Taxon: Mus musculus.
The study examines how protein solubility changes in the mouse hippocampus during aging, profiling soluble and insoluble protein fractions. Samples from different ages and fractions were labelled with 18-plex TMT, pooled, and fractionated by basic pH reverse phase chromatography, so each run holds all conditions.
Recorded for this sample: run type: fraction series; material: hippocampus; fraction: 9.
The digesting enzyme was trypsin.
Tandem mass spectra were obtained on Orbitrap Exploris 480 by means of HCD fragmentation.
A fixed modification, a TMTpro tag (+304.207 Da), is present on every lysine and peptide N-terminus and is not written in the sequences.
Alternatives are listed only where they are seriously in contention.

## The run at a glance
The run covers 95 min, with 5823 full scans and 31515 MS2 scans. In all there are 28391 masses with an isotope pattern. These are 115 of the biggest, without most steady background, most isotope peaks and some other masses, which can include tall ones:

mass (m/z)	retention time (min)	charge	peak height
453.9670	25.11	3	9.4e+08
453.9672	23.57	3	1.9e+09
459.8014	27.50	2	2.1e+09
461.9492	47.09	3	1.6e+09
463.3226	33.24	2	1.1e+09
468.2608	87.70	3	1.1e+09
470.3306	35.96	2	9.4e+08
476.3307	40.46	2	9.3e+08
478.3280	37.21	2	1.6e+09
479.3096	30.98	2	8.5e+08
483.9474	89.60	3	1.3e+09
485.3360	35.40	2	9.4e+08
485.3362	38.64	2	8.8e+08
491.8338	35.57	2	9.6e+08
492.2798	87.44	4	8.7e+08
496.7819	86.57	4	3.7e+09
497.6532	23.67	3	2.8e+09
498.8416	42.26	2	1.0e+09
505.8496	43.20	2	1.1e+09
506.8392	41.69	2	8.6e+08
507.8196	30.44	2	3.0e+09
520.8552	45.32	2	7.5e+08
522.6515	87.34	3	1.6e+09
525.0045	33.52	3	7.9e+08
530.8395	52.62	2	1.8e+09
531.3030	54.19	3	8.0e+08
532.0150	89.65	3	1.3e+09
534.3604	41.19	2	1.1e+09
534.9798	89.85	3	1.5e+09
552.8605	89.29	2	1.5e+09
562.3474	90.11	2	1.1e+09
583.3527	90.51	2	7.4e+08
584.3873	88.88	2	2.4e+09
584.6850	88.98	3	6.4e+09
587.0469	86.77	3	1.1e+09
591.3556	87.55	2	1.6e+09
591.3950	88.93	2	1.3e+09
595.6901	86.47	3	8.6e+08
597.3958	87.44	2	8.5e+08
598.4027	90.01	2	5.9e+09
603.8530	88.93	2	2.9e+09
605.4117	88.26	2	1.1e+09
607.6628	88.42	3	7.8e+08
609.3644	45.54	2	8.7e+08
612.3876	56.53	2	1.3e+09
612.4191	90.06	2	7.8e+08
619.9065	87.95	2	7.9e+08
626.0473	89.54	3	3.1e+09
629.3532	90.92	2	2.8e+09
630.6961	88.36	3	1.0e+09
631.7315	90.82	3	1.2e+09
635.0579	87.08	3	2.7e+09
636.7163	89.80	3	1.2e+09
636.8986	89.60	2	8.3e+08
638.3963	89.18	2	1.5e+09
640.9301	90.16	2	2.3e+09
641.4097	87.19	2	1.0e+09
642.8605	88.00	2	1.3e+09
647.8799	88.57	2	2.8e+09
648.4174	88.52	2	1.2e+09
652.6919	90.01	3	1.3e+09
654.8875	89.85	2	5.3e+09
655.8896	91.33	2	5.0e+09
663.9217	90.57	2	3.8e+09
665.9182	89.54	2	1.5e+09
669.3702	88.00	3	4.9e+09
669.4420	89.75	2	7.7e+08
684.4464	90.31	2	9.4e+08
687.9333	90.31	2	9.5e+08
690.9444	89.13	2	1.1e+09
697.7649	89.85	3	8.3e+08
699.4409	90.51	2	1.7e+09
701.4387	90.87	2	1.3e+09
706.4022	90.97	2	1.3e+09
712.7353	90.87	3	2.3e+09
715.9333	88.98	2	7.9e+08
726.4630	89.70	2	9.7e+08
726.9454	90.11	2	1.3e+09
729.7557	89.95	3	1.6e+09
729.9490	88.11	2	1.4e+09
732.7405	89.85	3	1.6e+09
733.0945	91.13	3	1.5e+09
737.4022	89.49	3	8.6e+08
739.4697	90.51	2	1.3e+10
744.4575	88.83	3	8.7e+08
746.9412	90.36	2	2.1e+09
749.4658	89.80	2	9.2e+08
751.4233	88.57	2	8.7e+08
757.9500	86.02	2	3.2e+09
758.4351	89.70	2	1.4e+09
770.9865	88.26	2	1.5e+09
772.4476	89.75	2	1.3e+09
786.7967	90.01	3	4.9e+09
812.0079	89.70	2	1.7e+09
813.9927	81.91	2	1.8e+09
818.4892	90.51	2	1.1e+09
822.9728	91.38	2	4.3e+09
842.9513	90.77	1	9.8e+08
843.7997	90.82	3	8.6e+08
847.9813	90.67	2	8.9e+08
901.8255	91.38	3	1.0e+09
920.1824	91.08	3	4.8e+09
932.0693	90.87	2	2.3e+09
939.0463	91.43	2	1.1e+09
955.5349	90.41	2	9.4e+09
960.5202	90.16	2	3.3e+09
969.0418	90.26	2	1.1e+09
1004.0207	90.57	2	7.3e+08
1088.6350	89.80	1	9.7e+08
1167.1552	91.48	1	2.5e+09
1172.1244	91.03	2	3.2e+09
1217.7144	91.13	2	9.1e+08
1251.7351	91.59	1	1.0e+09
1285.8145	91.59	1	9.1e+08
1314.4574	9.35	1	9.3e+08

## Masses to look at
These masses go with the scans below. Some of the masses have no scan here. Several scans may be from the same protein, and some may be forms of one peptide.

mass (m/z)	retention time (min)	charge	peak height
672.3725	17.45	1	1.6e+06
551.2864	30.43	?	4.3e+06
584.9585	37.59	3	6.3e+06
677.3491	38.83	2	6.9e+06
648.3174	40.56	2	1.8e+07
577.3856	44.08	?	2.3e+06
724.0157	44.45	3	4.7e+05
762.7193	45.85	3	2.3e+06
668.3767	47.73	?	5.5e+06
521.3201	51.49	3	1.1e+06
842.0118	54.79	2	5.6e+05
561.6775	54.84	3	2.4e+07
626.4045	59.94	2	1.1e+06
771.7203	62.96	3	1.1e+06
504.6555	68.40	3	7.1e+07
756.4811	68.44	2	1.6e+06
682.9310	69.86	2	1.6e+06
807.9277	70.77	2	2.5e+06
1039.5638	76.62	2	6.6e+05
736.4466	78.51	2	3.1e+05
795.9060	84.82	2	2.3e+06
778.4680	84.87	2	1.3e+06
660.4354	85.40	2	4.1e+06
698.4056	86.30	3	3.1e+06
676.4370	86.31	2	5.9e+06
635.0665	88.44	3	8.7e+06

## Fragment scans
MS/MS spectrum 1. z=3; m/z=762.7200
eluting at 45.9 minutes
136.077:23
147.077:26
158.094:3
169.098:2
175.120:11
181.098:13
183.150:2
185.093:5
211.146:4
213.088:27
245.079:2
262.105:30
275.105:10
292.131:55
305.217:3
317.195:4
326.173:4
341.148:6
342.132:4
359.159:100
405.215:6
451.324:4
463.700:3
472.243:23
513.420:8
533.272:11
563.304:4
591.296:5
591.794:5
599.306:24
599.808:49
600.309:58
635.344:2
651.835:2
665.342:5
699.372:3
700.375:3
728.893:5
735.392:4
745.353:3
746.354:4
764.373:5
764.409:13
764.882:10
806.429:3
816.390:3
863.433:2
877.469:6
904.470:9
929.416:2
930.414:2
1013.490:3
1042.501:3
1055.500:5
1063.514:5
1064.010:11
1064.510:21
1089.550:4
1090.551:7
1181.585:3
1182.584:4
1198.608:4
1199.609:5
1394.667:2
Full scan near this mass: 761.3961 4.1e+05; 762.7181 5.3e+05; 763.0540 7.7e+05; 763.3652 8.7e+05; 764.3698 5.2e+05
Matched peaks:
175.120,y1 +R
317.195,y3 +AA
533.272,y5 +SE
745.353,y7 +PD
816.390,y8 +A
599.306,y12^2
563.304,b2 +EE
735.392,b4 +AT
806.429,b5 +A
877.469,b6 +A
1089.550,b8 +PD
158.094,y1-NH3
305.217,cleaved tag
Potential peptides:
* EEATAAPDPAGRAPDSEAAR: 90%

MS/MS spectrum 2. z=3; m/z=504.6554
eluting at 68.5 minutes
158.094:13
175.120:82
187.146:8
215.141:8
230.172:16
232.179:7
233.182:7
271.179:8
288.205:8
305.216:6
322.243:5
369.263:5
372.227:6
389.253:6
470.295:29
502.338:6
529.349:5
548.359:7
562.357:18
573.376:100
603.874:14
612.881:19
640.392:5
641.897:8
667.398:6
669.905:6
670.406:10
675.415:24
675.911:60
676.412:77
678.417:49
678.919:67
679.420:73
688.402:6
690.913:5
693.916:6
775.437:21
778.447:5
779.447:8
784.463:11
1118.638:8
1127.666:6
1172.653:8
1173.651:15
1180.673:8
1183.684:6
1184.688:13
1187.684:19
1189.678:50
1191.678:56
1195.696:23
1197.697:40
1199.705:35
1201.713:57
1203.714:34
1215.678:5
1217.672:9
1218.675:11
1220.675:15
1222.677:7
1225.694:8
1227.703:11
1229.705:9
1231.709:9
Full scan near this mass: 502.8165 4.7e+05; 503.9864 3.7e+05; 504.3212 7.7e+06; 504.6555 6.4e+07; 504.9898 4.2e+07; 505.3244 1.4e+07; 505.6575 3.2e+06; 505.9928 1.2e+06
Matched peaks:
175.120,y1 +R
288.205,y2 +L
389.253,y3 +T
502.338,y4 +L
573.376,y5 +A
688.402,y6 +D
775.437,y7 +S
369.263,b1^2 +K
470.295,b3^2 +SD
562.357,b5^2 +AL
612.881,b6^2 +T
158.094,y1-NH3
271.179,y2-NH3
372.227,y3-NH3
603.874,b6-H2O^2
305.216,cleaved tag
Potential peptides:
* KSDALTLR: 99%

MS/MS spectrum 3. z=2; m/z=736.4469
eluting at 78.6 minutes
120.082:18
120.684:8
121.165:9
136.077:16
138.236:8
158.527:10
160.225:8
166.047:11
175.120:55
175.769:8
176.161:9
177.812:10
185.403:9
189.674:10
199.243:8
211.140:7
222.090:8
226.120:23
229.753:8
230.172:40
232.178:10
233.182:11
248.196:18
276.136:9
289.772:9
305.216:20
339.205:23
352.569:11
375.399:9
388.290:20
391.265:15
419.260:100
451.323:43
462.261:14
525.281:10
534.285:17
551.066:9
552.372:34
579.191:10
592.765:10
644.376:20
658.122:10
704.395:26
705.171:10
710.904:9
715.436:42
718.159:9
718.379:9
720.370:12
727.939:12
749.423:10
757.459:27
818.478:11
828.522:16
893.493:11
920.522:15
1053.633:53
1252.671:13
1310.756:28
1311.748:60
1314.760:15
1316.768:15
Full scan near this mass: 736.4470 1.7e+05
Matched peaks:
451.323,y1 +K
552.372,y2 +T
715.436,y3 +Y
828.522,y4 +L
1053.633,y6 +PQ
419.260,b1 +N
644.376,b3 +PQ
757.459,b4 +L
920.522,b5 +Y
391.265,a1
727.939,p-NH3^2
339.205,internal PQL
136.077,Imm-Y
305.216,cleaved tag
Potential peptides:
* NPQLYTK: 95%

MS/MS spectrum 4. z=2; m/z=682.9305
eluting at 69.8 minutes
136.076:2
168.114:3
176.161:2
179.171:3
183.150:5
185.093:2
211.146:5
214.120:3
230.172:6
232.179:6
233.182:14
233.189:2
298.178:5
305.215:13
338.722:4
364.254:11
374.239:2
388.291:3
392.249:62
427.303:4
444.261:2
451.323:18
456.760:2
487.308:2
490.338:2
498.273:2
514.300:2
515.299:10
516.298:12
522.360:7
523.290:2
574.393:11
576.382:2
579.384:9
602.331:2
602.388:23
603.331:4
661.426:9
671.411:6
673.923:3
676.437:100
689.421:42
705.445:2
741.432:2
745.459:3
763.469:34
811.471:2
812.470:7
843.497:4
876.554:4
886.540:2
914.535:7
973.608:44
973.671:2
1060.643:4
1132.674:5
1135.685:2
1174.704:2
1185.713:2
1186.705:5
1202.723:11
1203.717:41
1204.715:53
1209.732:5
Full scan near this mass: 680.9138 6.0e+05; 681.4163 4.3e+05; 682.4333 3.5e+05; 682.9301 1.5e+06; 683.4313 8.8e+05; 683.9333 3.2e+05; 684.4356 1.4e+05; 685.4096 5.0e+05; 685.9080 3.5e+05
Matched peaks:
451.323,y1 +K
522.360,y2 +A
579.384,y3 +G
676.437,y4 +P
338.722,y4^2
763.469,y5 +S
876.554,y6 +L
973.608,y7 +P
487.308,y7^2
392.249,b1 +S
602.388,b3 +PL
689.421,b4 +S
843.497,b6 +PG
914.535,b7 +A
745.459,y5-H2O
671.411,b4-H2O
364.254,a1
574.393,a3
661.426,a4
886.540,a7
673.923,p-H2O^2
183.150,internal PL-CO
185.093,internal SP
211.146,internal PL
298.178,internal PLS
523.290,internal PLSPGA
305.215,cleaved tag
Potential peptides:
* SPLSPGAK: 99%

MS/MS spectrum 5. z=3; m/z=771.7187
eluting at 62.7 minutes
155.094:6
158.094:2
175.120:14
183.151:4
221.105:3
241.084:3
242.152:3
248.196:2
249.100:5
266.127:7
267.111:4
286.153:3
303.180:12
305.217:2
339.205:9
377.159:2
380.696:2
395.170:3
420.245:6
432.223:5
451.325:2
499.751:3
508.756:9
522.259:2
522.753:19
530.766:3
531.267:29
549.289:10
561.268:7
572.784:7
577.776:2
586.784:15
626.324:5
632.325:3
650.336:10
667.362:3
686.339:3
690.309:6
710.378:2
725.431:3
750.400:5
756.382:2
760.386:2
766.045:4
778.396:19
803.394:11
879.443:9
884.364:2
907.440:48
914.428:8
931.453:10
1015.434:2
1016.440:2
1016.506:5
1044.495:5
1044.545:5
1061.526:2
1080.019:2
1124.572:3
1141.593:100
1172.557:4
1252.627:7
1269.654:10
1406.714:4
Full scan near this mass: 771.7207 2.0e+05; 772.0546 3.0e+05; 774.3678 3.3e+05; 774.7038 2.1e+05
Matched peaks:
175.120,y1 +R
303.180,y2 +Q
432.223,y3 +E
561.268,y4 +E
690.309,y5 +E
803.394,y6 +L
931.453,y7 +Q
1044.545,y8 +L
1141.593,y9 +P
1269.654,y10 +Q
1406.714,y11 +H
420.245,b1 +D
549.289,b2 +E
650.336,b3 +T
778.396,b4 +Q
907.440,b5 +E
1044.495,b6 +H
522.753,b6^2
1172.557,b7 +Q
586.784,b7^2
158.094,y1-NH3
286.153,y2-NH3
914.428,y7-NH3
1124.572,y9-NH3
1252.627,y10-NH3
626.324,y10-H2O^2
632.325,b3-H2O
760.386,b4-H2O
577.776,b7-H2O^2
750.400,a4
879.443,a5
1016.506,a6
766.045,p-NH3^3
242.152,internal LQ
249.100,internal EH-H2O
266.127,internal HQ
267.111,internal EH
339.205,internal QPL
377.159,internal QEH-H2O
395.170,internal QEH
710.378,internal PLQLEE
305.217,cleaved tag
Potential peptides:
* DETQEHQPLQLEEEQR: 99%

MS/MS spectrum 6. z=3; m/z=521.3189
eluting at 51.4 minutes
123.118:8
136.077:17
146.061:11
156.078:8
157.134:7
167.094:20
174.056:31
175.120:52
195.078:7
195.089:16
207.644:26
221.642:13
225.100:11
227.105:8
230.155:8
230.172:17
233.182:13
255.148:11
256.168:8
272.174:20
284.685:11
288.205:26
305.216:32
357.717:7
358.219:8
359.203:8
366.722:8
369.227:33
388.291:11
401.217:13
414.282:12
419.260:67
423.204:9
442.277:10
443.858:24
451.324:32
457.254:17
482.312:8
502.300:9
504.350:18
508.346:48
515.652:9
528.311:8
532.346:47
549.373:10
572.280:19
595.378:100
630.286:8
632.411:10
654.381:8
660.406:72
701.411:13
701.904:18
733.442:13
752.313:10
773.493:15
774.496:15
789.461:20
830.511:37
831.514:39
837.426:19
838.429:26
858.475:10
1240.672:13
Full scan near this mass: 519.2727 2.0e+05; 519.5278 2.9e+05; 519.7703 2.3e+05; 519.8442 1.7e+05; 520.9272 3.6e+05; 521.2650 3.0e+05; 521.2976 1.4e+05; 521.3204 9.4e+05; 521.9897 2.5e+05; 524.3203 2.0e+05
Matched peaks:
451.324,y1 +K
508.346,y2 +G
595.378,y3 +S
366.722,y4^2 +H
789.461,y5 +G
419.260,b1 +N
532.346,b2 +I
660.406,b3 +Q
773.493,b4 +L
830.511,b5 +G
357.717,y4-H2O^2
504.350,a2
632.411,a3
305.216,cleaved tag
774.496,b4 13C
831.514,b5 13C
Potential peptides:
* NIQLGHSGK: 99%

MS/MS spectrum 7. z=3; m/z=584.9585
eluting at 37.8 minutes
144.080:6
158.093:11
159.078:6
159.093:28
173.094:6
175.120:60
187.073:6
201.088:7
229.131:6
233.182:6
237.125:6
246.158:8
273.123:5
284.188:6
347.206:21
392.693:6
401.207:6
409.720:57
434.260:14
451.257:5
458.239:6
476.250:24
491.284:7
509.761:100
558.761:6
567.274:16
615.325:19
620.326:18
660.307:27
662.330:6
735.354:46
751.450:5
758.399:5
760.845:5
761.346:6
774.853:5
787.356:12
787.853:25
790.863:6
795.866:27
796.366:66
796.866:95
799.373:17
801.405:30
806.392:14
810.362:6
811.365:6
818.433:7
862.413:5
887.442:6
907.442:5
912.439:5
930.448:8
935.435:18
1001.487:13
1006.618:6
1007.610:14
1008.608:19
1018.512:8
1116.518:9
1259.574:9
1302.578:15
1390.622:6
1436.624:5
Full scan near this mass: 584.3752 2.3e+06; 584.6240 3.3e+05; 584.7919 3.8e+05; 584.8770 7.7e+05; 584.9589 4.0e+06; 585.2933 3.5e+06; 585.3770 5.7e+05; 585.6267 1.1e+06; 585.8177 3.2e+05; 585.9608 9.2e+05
Matched peaks:
175.120,y1 +R
246.158,y2 +A
347.206,y3 +T
476.250,y4 +E
818.433,y6 +WR
409.720,y6^2
1018.512,y8 +AE
509.761,y8^2
567.274,y9^2 +D
660.307,y11^2 +GE
434.260,b1 +E
491.284,b2 +G
620.326,b3 +E
735.354,b4 +D
806.392,b5 +A
935.435,b6 +E
158.093,y1-NH3
229.131,y2-NH3
458.239,y4-H2O
615.325,y5-NH3
801.405,y6-NH3
401.207,y6-NH3^2
930.448,y7-NH3
1001.487,y8-NH3
1116.518,y9-NH3
558.761,y9-NH3^2
1302.578,y11-NH3
907.442,a6
159.078,internal GE-CO
173.094,internal TA
187.073,internal GE
201.088,internal AE
159.093,Imm-W
Potential peptides:
* EGEDAEWRETAR: 99%

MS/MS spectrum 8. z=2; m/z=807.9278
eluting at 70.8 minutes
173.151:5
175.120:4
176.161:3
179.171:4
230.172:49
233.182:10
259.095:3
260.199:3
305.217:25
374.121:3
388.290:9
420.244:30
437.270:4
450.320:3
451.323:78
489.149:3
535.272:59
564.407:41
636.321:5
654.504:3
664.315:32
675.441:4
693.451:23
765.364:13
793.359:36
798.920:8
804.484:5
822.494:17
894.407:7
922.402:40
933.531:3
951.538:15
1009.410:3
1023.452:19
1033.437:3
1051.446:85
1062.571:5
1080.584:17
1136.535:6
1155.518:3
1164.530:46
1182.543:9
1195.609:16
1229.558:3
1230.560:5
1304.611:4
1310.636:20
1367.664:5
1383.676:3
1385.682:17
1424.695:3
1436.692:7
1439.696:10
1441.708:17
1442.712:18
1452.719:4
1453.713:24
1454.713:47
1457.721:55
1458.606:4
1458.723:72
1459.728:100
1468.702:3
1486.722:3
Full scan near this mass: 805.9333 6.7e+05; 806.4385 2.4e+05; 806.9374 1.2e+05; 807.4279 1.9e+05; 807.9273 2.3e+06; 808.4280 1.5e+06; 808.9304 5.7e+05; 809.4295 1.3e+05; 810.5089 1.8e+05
Matched peaks:
451.323,y1 +K
564.407,y2 +L
693.451,y3 +E
822.494,y4 +E
951.538,y5 +E
1080.584,y6 +E
1195.609,y7 +D
420.244,b1 +D
535.272,b2 +D
664.315,b3 +E
793.359,b4 +E
922.402,b5 +E
1051.446,b6 +E
1164.530,b7 +L
675.441,y3-H2O
804.484,y4-H2O
933.531,y5-H2O
1062.571,y6-H2O
1033.437,b6-H2O
636.321,a3
765.364,a4
894.407,a5
1023.452,a6
1136.535,a7
798.920,p-H2O^2
259.095,internal EE
374.121,internal DEE
305.217,cleaved tag
Potential peptides:
* DDEEEELK: 99%

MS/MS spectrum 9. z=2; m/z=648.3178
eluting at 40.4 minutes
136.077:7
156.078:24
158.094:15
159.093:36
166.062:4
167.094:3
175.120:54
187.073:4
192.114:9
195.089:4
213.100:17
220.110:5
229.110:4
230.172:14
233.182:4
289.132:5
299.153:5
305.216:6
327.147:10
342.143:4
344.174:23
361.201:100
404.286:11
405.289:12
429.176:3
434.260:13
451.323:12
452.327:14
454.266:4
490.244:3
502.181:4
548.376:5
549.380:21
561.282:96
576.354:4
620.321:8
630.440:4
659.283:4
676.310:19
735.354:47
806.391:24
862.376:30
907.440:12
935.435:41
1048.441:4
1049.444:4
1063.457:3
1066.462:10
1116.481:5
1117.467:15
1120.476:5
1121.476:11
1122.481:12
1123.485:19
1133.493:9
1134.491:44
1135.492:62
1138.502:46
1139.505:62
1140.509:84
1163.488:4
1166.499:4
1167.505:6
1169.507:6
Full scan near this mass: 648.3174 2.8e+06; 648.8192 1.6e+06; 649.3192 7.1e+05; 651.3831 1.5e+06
Against scan 7, the neutral mass is about 457.23 Da lighter. Shared peaks include that scan's b1, b3, b4, b5, b6 and y1. Moved by the same mass: that scan's y6 to 361.201 (y2 here), y8 to 561.282 (y4 here).
Matched peaks:
175.120,y1 +R
361.201,y2 +W
490.244,y3 +E
561.282,y4 +A
676.310,y5 +D
862.376,y7 +GE
434.260,b1 +E
620.321,b3 +GE
735.354,b4 +D
806.391,b5 +A
935.435,b6 +E
158.094,y1-NH3
344.174,y2-NH3
659.283,y5-NH3
907.440,a6
187.073,internal GE
159.093,Imm-W
305.216,cleaved tag
Potential peptides:
* EGEDAEWR: 99%

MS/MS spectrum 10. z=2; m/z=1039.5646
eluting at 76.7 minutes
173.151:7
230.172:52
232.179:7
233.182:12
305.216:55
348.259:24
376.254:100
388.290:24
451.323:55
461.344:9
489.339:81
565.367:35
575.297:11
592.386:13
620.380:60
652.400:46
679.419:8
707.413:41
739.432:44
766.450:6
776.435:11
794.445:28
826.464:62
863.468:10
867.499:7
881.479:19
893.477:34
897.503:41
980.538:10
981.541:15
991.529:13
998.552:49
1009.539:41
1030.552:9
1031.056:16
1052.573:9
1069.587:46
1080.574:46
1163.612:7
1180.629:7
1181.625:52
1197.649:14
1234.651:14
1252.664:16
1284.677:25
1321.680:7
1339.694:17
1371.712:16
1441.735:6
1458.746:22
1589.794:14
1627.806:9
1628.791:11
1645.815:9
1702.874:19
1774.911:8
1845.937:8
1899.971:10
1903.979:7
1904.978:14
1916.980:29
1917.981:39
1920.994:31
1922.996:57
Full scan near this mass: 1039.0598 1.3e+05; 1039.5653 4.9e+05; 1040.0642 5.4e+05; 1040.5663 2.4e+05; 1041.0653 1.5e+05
Matched peaks:
451.323,y1 +K
565.367,y2 +N
652.400,y3 +S
739.432,y4 +S
826.464,y5 +S
897.503,y6 +A
998.552,y7 +T
1069.587,y8 +A
1197.649,y9 +Q
1284.677,y10 +S
1371.712,y11 +S
1458.746,y12 +S
1589.794,y13 +M
1702.874,y14 +L
376.254,b1 +A
489.339,b2 +L
620.380,b3 +M
707.413,b4 +S
794.445,b5 +S
881.479,b6 +S
1009.539,b7 +Q
1080.574,b8 +A
1181.625,b9 +T
1252.664,b10 +A
1339.694,b11 +S
1627.806,b14 +SSN
980.538,y7-H2O
1180.629,y9-NH3
776.435,b5-H2O
863.468,b6-H2O
991.529,b7-H2O
1163.612,b9-H2O
1234.651,b10-H2O
1321.680,b11-H2O
348.259,a1
461.344,a2
592.386,a3
679.419,a4
766.450,a5
981.541,a7
1052.573,a8
1030.552,p-H2O^2
1031.056,p-NH3^2
305.216,cleaved tag
Potential peptides:
* ALMSSSQATASSSNK: 99%

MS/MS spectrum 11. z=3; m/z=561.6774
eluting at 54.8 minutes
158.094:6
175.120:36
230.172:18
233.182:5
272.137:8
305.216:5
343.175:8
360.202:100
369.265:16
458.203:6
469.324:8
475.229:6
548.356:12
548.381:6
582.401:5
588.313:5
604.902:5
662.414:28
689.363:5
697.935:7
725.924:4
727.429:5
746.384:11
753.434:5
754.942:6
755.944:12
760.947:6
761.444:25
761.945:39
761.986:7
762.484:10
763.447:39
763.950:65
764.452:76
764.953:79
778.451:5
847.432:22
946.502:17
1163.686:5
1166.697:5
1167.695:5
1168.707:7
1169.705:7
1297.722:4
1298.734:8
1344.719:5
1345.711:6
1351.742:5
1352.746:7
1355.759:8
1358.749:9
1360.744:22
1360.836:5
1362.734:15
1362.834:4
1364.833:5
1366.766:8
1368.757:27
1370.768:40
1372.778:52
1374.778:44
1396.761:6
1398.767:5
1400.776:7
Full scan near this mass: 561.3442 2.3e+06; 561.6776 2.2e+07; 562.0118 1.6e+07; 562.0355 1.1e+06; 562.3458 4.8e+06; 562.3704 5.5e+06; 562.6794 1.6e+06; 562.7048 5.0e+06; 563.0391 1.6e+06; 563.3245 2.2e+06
Matched peaks:
175.120,y1 +R
360.202,y3 +AN
475.229,y4 +D
588.313,y5 +L
689.363,y6 +T
746.384,y7 +G
847.432,y8 +T
946.502,y9 +V
369.265,b1^2 +K
469.324,b3^2 +VT
548.356,b5^2 +GT
604.902,b6^2 +L
662.414,b7^2 +D
697.935,b8^2 +A
158.094,y1-NH3
272.137,y2-NH3
343.175,y3-NH3
458.203,y4-NH3
305.216,cleaved tag
Potential peptides:
* KVTGTLDANR: 99%

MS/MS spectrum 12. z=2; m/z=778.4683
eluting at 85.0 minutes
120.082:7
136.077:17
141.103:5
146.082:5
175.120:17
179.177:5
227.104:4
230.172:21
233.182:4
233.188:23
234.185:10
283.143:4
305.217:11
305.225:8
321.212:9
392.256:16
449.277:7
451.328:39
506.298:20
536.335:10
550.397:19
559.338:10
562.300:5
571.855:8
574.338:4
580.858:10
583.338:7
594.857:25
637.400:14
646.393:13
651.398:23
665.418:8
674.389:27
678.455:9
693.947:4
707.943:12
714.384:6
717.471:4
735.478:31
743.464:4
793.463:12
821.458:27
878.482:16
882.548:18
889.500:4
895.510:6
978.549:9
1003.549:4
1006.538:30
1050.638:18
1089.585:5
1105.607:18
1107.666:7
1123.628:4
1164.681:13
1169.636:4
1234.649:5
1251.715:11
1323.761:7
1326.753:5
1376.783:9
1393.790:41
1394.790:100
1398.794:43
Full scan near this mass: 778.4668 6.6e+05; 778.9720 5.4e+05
Matched peaks:
451.328,y1 +K
550.397,y2 +V
678.455,y3 +Q
735.478,y4 +G
882.548,y5 +F
1050.638,y7 +PA
1107.666,y8 +G
1164.681,y9 +G
392.256,b1 +S
449.277,b2 +G
506.298,b3 +G
674.389,b5 +PA
821.458,b6 +F
878.482,b7 +G
1006.538,b8 +Q
1105.607,b9 +V
717.471,y4-H2O
574.338,y9-NH3^2
646.393,a5
793.463,a6
978.549,a8
283.143,internal GGPA
120.082,Imm-F
305.217,cleaved tag
Potential peptides:
* SGGPAFGQVK: 90%

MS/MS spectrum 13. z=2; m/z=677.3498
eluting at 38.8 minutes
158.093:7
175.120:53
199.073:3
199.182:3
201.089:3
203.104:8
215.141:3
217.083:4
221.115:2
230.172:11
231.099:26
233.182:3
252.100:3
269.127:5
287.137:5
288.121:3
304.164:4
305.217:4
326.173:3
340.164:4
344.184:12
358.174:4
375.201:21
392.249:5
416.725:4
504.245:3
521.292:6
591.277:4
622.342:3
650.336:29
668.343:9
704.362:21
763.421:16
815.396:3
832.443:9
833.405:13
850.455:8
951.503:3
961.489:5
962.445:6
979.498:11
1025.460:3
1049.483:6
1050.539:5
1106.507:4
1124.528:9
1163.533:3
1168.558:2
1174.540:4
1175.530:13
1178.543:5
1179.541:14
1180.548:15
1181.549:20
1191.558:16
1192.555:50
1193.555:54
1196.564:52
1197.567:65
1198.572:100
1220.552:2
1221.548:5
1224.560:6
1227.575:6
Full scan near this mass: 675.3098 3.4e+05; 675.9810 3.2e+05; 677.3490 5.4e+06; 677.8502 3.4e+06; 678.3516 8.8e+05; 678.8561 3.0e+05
Matched peaks:
175.120,y1 +R
304.164,y2 +E
375.201,y3 +A
504.245,y4 +E
591.277,y5 +S
704.362,y6 +L
833.405,y7 +E
962.445,y8 +E
392.249,b1 +S
521.292,b2 +E
650.336,b3 +E
763.421,b4 +L
850.455,b5 +S
979.498,b6 +E
1050.539,b7 +A
158.093,y1-NH3
287.137,y2-NH3
358.174,y3-NH3
815.396,y7-H2O
832.443,b5-H2O
961.489,b6-H2O
622.342,a3
951.503,a6
668.343,p-H2O^2
288.121,internal SEA
305.217,cleaved tag
Potential peptides:
* SEELSEAER: 99%

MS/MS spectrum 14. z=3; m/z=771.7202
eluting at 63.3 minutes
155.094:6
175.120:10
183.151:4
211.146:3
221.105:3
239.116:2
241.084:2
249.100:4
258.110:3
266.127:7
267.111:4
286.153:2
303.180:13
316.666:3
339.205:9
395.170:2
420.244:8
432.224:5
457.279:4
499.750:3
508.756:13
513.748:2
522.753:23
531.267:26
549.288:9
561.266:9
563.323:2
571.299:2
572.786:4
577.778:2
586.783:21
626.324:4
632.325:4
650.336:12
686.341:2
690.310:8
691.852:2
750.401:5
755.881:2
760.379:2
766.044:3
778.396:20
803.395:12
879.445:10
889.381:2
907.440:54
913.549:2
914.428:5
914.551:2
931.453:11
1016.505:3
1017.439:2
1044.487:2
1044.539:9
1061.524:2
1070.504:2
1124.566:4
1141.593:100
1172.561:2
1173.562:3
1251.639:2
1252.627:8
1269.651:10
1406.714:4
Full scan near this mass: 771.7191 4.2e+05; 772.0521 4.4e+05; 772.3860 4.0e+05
Same precursor as scan 5. Shared peaks include that scan's y4, y5, y6, y7, y8, y9, y10 and y11.
Matched peaks:
175.120,y1 +R
303.180,y2 +Q
432.224,y3 +E
561.266,y4 +E
690.310,y5 +E
803.395,y6 +L
931.453,y7 +Q
1044.539,y8 +L
1141.593,y9 +P
571.299,y9^2
1269.651,y10 +Q
1406.714,y11 +H
420.244,b1 +D
549.288,b2 +E
650.336,b3 +T
778.396,b4 +Q
907.440,b5 +E
522.753,b6^2 +H
1172.561,b7 +Q
586.783,b7^2
691.852,b9^2 +PL
755.881,b10^2 +Q
286.153,y2-NH3
914.428,y7-NH3
1124.566,y9-NH3
1251.639,y10-H2O
1252.627,y10-NH3
626.324,y10-H2O^2
632.325,b3-H2O
760.379,b4-H2O
513.748,b6-H2O^2
577.778,b7-H2O^2
750.401,a4
879.445,a5
766.044,p-NH3^3
183.151,internal PL-CO
211.146,internal PL
239.116,internal EH-CO
249.100,internal EH-H2O
258.110,internal QE
266.127,internal HQ
267.111,internal EH
339.205,internal QPL
395.170,internal QEH
1173.562,b7 13C
Potential peptides:
* DETQEHQPLQLEEEQR: 99%

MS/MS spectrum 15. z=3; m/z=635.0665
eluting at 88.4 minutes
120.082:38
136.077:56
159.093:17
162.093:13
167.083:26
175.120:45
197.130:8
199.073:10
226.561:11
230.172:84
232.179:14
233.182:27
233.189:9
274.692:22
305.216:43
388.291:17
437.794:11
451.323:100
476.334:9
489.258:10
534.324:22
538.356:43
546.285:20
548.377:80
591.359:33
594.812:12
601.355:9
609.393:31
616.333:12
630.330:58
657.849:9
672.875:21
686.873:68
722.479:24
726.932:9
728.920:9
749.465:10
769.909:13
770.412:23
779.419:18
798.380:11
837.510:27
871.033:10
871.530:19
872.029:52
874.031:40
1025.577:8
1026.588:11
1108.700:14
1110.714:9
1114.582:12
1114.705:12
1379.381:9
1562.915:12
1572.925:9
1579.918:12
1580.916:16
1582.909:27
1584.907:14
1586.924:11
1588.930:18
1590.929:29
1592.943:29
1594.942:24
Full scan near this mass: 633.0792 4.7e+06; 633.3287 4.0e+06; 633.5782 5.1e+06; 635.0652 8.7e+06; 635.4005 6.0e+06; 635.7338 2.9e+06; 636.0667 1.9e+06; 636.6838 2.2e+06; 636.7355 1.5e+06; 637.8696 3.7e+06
Matched peaks:
451.323,y1 +K
538.356,y2 +S
609.393,y3 +A
722.479,y4 +L
837.510,y5 +D
749.465,y8^2 +LKD
476.334,b3^2 +TLK
591.359,b5^2 +DD
726.932,b8^2 +LAS
305.216,cleaved tag
Potential peptides:
* TLKDDLASK: 99%

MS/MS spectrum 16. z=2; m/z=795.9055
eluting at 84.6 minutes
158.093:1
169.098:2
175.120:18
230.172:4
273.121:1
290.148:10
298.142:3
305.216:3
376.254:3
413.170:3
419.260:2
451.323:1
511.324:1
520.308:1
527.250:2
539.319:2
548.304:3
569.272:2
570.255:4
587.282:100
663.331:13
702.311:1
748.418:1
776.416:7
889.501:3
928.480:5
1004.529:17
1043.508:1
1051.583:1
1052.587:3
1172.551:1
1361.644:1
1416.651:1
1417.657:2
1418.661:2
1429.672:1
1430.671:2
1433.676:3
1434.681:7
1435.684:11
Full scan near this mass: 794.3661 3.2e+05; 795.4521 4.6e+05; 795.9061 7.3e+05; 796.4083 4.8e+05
Matched peaks:
175.120,y1 +R
290.148,y2 +D
587.282,y5 +PAE
702.311,y6 +D
928.480,y8 +II
1043.508,y9 +D
1172.551,y10 +E
419.260,b1 +N
548.304,b2 +E
663.331,b3 +D
776.416,b4 +I
889.501,b5 +I
1004.529,b6 +D
158.093,y1-NH3
273.121,y2-NH3
569.272,y5-H2O
570.255,y5-NH3
520.308,a2
748.418,a4
169.098,internal PA
298.142,internal PAE
413.170,internal DPAE
305.216,cleaved tag
Potential peptides:
* NEDIIDPAEDR: 99%

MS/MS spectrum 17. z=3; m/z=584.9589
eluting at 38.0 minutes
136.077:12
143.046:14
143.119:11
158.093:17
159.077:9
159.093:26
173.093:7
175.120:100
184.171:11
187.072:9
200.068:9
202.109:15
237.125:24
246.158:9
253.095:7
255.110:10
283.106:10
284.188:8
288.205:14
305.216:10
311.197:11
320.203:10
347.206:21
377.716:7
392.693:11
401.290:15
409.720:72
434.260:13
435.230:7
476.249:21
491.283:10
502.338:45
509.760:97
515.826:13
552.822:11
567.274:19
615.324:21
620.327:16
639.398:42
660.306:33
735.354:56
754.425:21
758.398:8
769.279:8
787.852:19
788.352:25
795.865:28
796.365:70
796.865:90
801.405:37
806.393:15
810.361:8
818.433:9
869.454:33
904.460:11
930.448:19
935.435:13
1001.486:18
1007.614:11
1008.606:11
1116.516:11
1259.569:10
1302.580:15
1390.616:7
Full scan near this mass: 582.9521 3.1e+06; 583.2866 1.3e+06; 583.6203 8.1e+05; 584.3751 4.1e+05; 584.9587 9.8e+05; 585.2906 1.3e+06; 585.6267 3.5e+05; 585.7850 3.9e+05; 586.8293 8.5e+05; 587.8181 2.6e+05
Same precursor as scan 7 and at about the same time. Shared peaks include that scan's y2, y3, y4, y6, y6^2, y8^2, y9^2 and y11^2.
Matched peaks:
175.120,y1 +R
246.158,y2 +A
347.206,y3 +T
476.249,y4 +E
818.433,y6 +WR
409.720,y6^2
509.760,y8^2 +AE
567.274,y9^2 +D
660.306,y11^2 +GE
434.260,b1 +E
491.283,b2 +G
620.327,b3 +E
735.354,b4 +D
806.393,b5 +A
935.435,b6 +E
158.093,y1-NH3
615.324,y5-NH3
801.405,y6-NH3
930.448,y7-NH3
1001.486,y8-NH3
1116.516,y9-NH3
1302.580,y11-NH3
159.077,internal GE-CO
173.093,internal TA
187.072,internal GE
159.093,Imm-W
305.216,cleaved tag
Potential peptides:
* EGEDAEWRETAR: 99%

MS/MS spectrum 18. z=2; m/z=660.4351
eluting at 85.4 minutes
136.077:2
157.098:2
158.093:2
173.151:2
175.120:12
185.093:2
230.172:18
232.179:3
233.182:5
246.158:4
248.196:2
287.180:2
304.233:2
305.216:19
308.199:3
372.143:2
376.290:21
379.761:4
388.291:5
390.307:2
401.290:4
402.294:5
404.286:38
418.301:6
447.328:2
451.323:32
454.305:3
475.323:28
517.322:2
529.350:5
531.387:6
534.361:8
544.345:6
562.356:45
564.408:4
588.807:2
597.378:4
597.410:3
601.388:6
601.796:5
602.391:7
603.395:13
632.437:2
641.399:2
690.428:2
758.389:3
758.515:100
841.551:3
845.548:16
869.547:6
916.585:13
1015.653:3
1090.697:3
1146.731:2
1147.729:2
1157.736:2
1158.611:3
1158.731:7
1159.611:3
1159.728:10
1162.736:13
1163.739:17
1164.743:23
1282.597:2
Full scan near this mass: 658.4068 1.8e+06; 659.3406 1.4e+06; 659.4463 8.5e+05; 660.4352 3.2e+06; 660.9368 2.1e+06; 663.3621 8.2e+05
Matched peaks:
451.323,y1 +K
564.408,y2 +I
758.515,y4 +PP
379.761,y4^2
845.548,y5 +S
916.585,y6 +A
404.286,b1 +V
475.323,b2 +A
562.356,b3 +S
869.547,b6 +PPI
544.345,b3-H2O
641.399,b4-H2O
376.290,a1
447.328,a2
534.361,a3
841.551,a6
157.098,internal SP-CO
185.093,internal SP
308.199,internal PPI
305.216,cleaved tag
Potential peptides:
* VASPPIK: 45%
* VASPPLK: 45%

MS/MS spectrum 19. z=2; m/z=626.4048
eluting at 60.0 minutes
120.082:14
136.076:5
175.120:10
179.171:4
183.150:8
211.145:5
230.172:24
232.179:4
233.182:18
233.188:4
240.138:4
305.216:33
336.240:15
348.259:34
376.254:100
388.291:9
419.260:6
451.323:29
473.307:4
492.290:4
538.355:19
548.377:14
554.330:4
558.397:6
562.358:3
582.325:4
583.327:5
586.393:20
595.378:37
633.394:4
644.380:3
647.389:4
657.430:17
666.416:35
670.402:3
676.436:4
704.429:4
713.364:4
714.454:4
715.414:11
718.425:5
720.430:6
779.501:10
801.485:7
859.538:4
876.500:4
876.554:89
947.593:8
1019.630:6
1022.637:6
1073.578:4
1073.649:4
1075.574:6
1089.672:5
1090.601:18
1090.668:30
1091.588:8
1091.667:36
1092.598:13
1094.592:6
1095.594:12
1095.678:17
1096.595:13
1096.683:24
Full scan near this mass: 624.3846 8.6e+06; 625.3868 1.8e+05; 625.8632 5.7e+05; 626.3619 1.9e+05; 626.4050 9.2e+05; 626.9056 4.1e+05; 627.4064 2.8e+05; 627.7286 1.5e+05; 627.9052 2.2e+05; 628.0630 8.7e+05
Matched peaks:
451.323,y1 +K
538.355,y2 +S
595.378,y3 +G
666.416,y4 +A
779.501,y5 +L
876.554,y6 +P
376.254,b1 +A
473.307,b2 +P
586.393,b3 +L
657.430,b4 +A
714.454,b5 +G
801.485,b6 +S
348.259,a1
558.397,a3
183.150,internal PL-CO
211.145,internal PL
305.216,cleaved tag
Potential peptides:
* APLAGSK: 99%

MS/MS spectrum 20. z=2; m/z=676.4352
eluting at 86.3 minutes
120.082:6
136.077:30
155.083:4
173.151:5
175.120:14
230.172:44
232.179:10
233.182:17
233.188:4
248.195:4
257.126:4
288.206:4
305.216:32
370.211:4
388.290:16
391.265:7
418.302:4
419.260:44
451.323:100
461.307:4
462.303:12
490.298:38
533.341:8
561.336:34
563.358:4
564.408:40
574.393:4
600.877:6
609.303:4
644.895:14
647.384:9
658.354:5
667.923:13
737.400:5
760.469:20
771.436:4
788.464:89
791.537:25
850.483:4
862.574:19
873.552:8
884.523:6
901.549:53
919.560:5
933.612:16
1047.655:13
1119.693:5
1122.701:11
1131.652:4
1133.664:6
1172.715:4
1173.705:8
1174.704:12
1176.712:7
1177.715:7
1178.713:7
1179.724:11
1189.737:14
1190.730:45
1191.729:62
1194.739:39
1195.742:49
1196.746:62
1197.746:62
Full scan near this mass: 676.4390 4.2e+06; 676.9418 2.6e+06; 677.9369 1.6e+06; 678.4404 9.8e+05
Matched peaks:
451.323,y1 +K
564.408,y2 +I
791.537,y4 +NL
862.574,y5 +A
933.612,y6 +A
419.260,b1 +N
490.298,b2 +A
561.336,b3 +A
788.464,b5 +NL
901.549,b6 +I
658.354,b4-NH3
771.436,b5-NH3
884.523,b6-NH3
391.265,a1
462.303,a2
533.341,a3
760.469,a5
873.552,a6
667.923,p-NH3^2
257.126,internal AAN
370.211,internal AANL
305.216,cleaved tag
Potential peptides:
* NAANLIK: 95%

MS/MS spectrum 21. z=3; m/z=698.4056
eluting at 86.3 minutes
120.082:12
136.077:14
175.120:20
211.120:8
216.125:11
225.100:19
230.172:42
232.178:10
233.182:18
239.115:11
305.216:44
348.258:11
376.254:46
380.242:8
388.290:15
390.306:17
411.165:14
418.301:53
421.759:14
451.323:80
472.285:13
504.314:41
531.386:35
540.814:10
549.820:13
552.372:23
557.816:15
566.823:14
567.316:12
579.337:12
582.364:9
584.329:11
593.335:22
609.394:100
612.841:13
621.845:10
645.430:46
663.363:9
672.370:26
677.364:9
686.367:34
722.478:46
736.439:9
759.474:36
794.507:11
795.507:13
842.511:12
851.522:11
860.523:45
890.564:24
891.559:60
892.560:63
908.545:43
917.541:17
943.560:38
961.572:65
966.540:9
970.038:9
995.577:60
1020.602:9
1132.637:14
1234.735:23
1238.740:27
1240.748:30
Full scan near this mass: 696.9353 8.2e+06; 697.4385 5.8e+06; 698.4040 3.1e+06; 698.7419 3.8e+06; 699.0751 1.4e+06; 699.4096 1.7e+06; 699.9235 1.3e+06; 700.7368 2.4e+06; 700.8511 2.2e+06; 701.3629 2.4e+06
Matched peaks:
451.323,y1 +K
552.372,y2 +T
609.394,y3 +G
722.478,y4 +I
851.522,y5 +E
908.545,y6 +G
995.577,y7 +S
1132.637,y8 +H
566.823,y8^2
418.301,b1 +L
531.386,b2 +L
645.430,b3 +N
759.474,b4 +N
860.523,b5 +T
961.572,b6 +T
549.820,b7^2 +H
593.335,b8^2 +S
621.845,b9^2 +G
686.367,b10^2 +E
557.816,y8-H2O^2
842.511,b5-H2O
943.560,b6-H2O
540.814,b7-H2O^2
584.329,b8-H2O^2
612.841,b9-H2O^2
677.364,b10-H2O^2
390.306,a1
211.120,internal TH-CO
225.100,internal HS
239.115,internal TH
411.165,internal HSGE
305.216,cleaved tag
Potential peptides:
* LLNNTTHSGEIGTK: 99%

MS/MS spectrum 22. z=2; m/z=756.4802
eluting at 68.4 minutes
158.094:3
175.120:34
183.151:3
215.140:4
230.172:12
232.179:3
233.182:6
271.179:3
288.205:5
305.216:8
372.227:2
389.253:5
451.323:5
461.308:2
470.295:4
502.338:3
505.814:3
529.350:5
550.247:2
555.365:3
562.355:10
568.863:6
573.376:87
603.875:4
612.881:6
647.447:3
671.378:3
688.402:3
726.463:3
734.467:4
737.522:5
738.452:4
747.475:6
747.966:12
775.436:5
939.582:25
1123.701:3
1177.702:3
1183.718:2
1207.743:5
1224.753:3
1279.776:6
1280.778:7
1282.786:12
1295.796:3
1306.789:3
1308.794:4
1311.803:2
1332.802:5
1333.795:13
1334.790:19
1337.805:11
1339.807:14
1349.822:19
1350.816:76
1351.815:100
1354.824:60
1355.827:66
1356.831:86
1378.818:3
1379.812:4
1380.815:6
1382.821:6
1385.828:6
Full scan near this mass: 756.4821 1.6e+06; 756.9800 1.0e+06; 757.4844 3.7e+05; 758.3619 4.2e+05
Same neutral mass as scan 2, in a different charge state and at about the same time. The peaks in common include that scan's b6^2, y1, y2, y3, y4, y5, y6 and y7.
Matched peaks:
175.120,y1 +R
288.205,y2 +L
389.253,y3 +T
502.338,y4 +L
573.376,y5 +A
688.402,y6 +D
775.436,y7 +S
737.522,b1 +K
939.582,b3 +SD
505.814,b4^2 +A
1123.701,b5 +L
562.355,b5^2
1224.753,b6 +T
612.881,b6^2
158.094,y1-NH3
271.179,y2-NH3
372.227,y3-NH3
555.365,y5-H2O
671.378,y6-NH3
603.875,b6-H2O^2
747.475,p-H2O^2
747.966,p-NH3^2
305.216,cleaved tag
Potential peptides:
* KSDALTLR: 99%

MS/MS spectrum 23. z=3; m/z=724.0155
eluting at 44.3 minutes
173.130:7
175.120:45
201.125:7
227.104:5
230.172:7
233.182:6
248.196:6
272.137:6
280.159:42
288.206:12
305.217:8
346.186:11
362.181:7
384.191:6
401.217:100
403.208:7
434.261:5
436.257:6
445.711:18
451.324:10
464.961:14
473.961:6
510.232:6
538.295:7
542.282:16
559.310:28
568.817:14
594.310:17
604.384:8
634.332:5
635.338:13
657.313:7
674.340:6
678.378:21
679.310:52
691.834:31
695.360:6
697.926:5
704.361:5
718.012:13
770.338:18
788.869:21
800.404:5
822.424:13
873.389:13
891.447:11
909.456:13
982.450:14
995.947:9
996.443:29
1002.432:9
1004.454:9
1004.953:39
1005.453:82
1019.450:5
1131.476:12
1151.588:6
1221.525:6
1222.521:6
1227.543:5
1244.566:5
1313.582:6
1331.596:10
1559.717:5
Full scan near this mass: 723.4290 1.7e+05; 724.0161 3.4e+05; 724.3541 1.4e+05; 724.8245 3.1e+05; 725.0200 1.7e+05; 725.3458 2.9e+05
Matched peaks:
175.120,y1 +R
346.186,y3 +GN
559.310,y5 +GR
280.159,y5^2
674.340,y6 +D
445.711,y8^2 +SE
1019.450,y9 +E
510.232,y9^2
788.869,y14^2
594.310,b3 +SSD
822.424,b5 +EV
909.456,b6 +S
1151.588,b8 +LE
272.137,y2-NH3
542.282,y5-NH3
657.313,y6-NH3
873.389,y8-NH3
1002.432,y9-NH3
1131.476,y10-NH3
1244.566,y11-NH3
1331.596,y12-NH3
1559.717,y14-NH3
891.447,b6-H2O
718.012,p-H2O^3
305.217,cleaved tag
Potential peptides:
* SSDEVSLEESEDGRGNR: 99%

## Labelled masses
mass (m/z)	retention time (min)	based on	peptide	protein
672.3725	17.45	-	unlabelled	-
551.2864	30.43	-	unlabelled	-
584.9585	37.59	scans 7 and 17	EGEDAEWRETAR	Slc4a10
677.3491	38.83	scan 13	SEELSEAER	Cygb
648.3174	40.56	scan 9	EGEDAEWR	Slc4a10
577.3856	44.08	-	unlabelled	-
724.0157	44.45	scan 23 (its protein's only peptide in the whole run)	SSDEVSLEESEDGRGNR	Farp2 (rests on one peptide)
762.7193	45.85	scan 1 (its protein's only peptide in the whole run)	EEATAAPDPAGRAPDSEAAR	Tamalin (rests on one peptide)
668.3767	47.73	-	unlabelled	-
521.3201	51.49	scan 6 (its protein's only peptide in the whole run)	NIQLGHSGK	Cntn6 (rests on one peptide)
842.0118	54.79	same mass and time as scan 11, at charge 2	KVTGTLDANR	Fscn1
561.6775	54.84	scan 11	KVTGTLDANR	Fscn1
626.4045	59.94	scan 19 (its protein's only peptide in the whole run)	APLAGSK	Pcnx3 (rests on one peptide)
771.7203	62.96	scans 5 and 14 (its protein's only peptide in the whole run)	DETQEHQPLQLEEEQR	Kifc2 (rests on one peptide)
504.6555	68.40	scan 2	KSDALTLR	Atp6v1d
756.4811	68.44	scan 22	KSDALTLR	Atp6v1d
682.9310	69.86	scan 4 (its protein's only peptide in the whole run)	SPLSPGAK	Epb41l4b (rests on one peptide)
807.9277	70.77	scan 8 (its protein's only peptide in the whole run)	DDEEEELK	Ctnnbl1 (rests on one peptide)
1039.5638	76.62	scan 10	ALMSSSQATASSSNK	Ecpas
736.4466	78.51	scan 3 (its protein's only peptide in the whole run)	NPQLYTK	Med10 (rests on one peptide)
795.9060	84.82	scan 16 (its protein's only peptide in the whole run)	NEDIIDPAEDR	Unc5c (rests on one peptide)
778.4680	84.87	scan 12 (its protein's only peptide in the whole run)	SGGPAFGQVK	Semg1 (rests on one peptide)
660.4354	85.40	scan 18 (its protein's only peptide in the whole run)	VASPPIK (I or L uncertain)	Ppat (or a close relative) (rests on one peptide)
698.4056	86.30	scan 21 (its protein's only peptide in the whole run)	LLNNTTHSGEIGTK	Pde7b (rests on one peptide)
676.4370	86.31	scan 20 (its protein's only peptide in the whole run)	NAANLIK	Prkg1 (rests on one peptide)
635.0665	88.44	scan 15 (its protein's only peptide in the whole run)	TLKDDLASK	Rnf123 (rests on one peptide)

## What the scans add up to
- Scans 7, 9 and 17: 2 peptides of Sodium-driven chloride bicarbonate exchanger (Slc4a10, Q5DTL9). These scans cover residues 128-139 of its 1118 residues.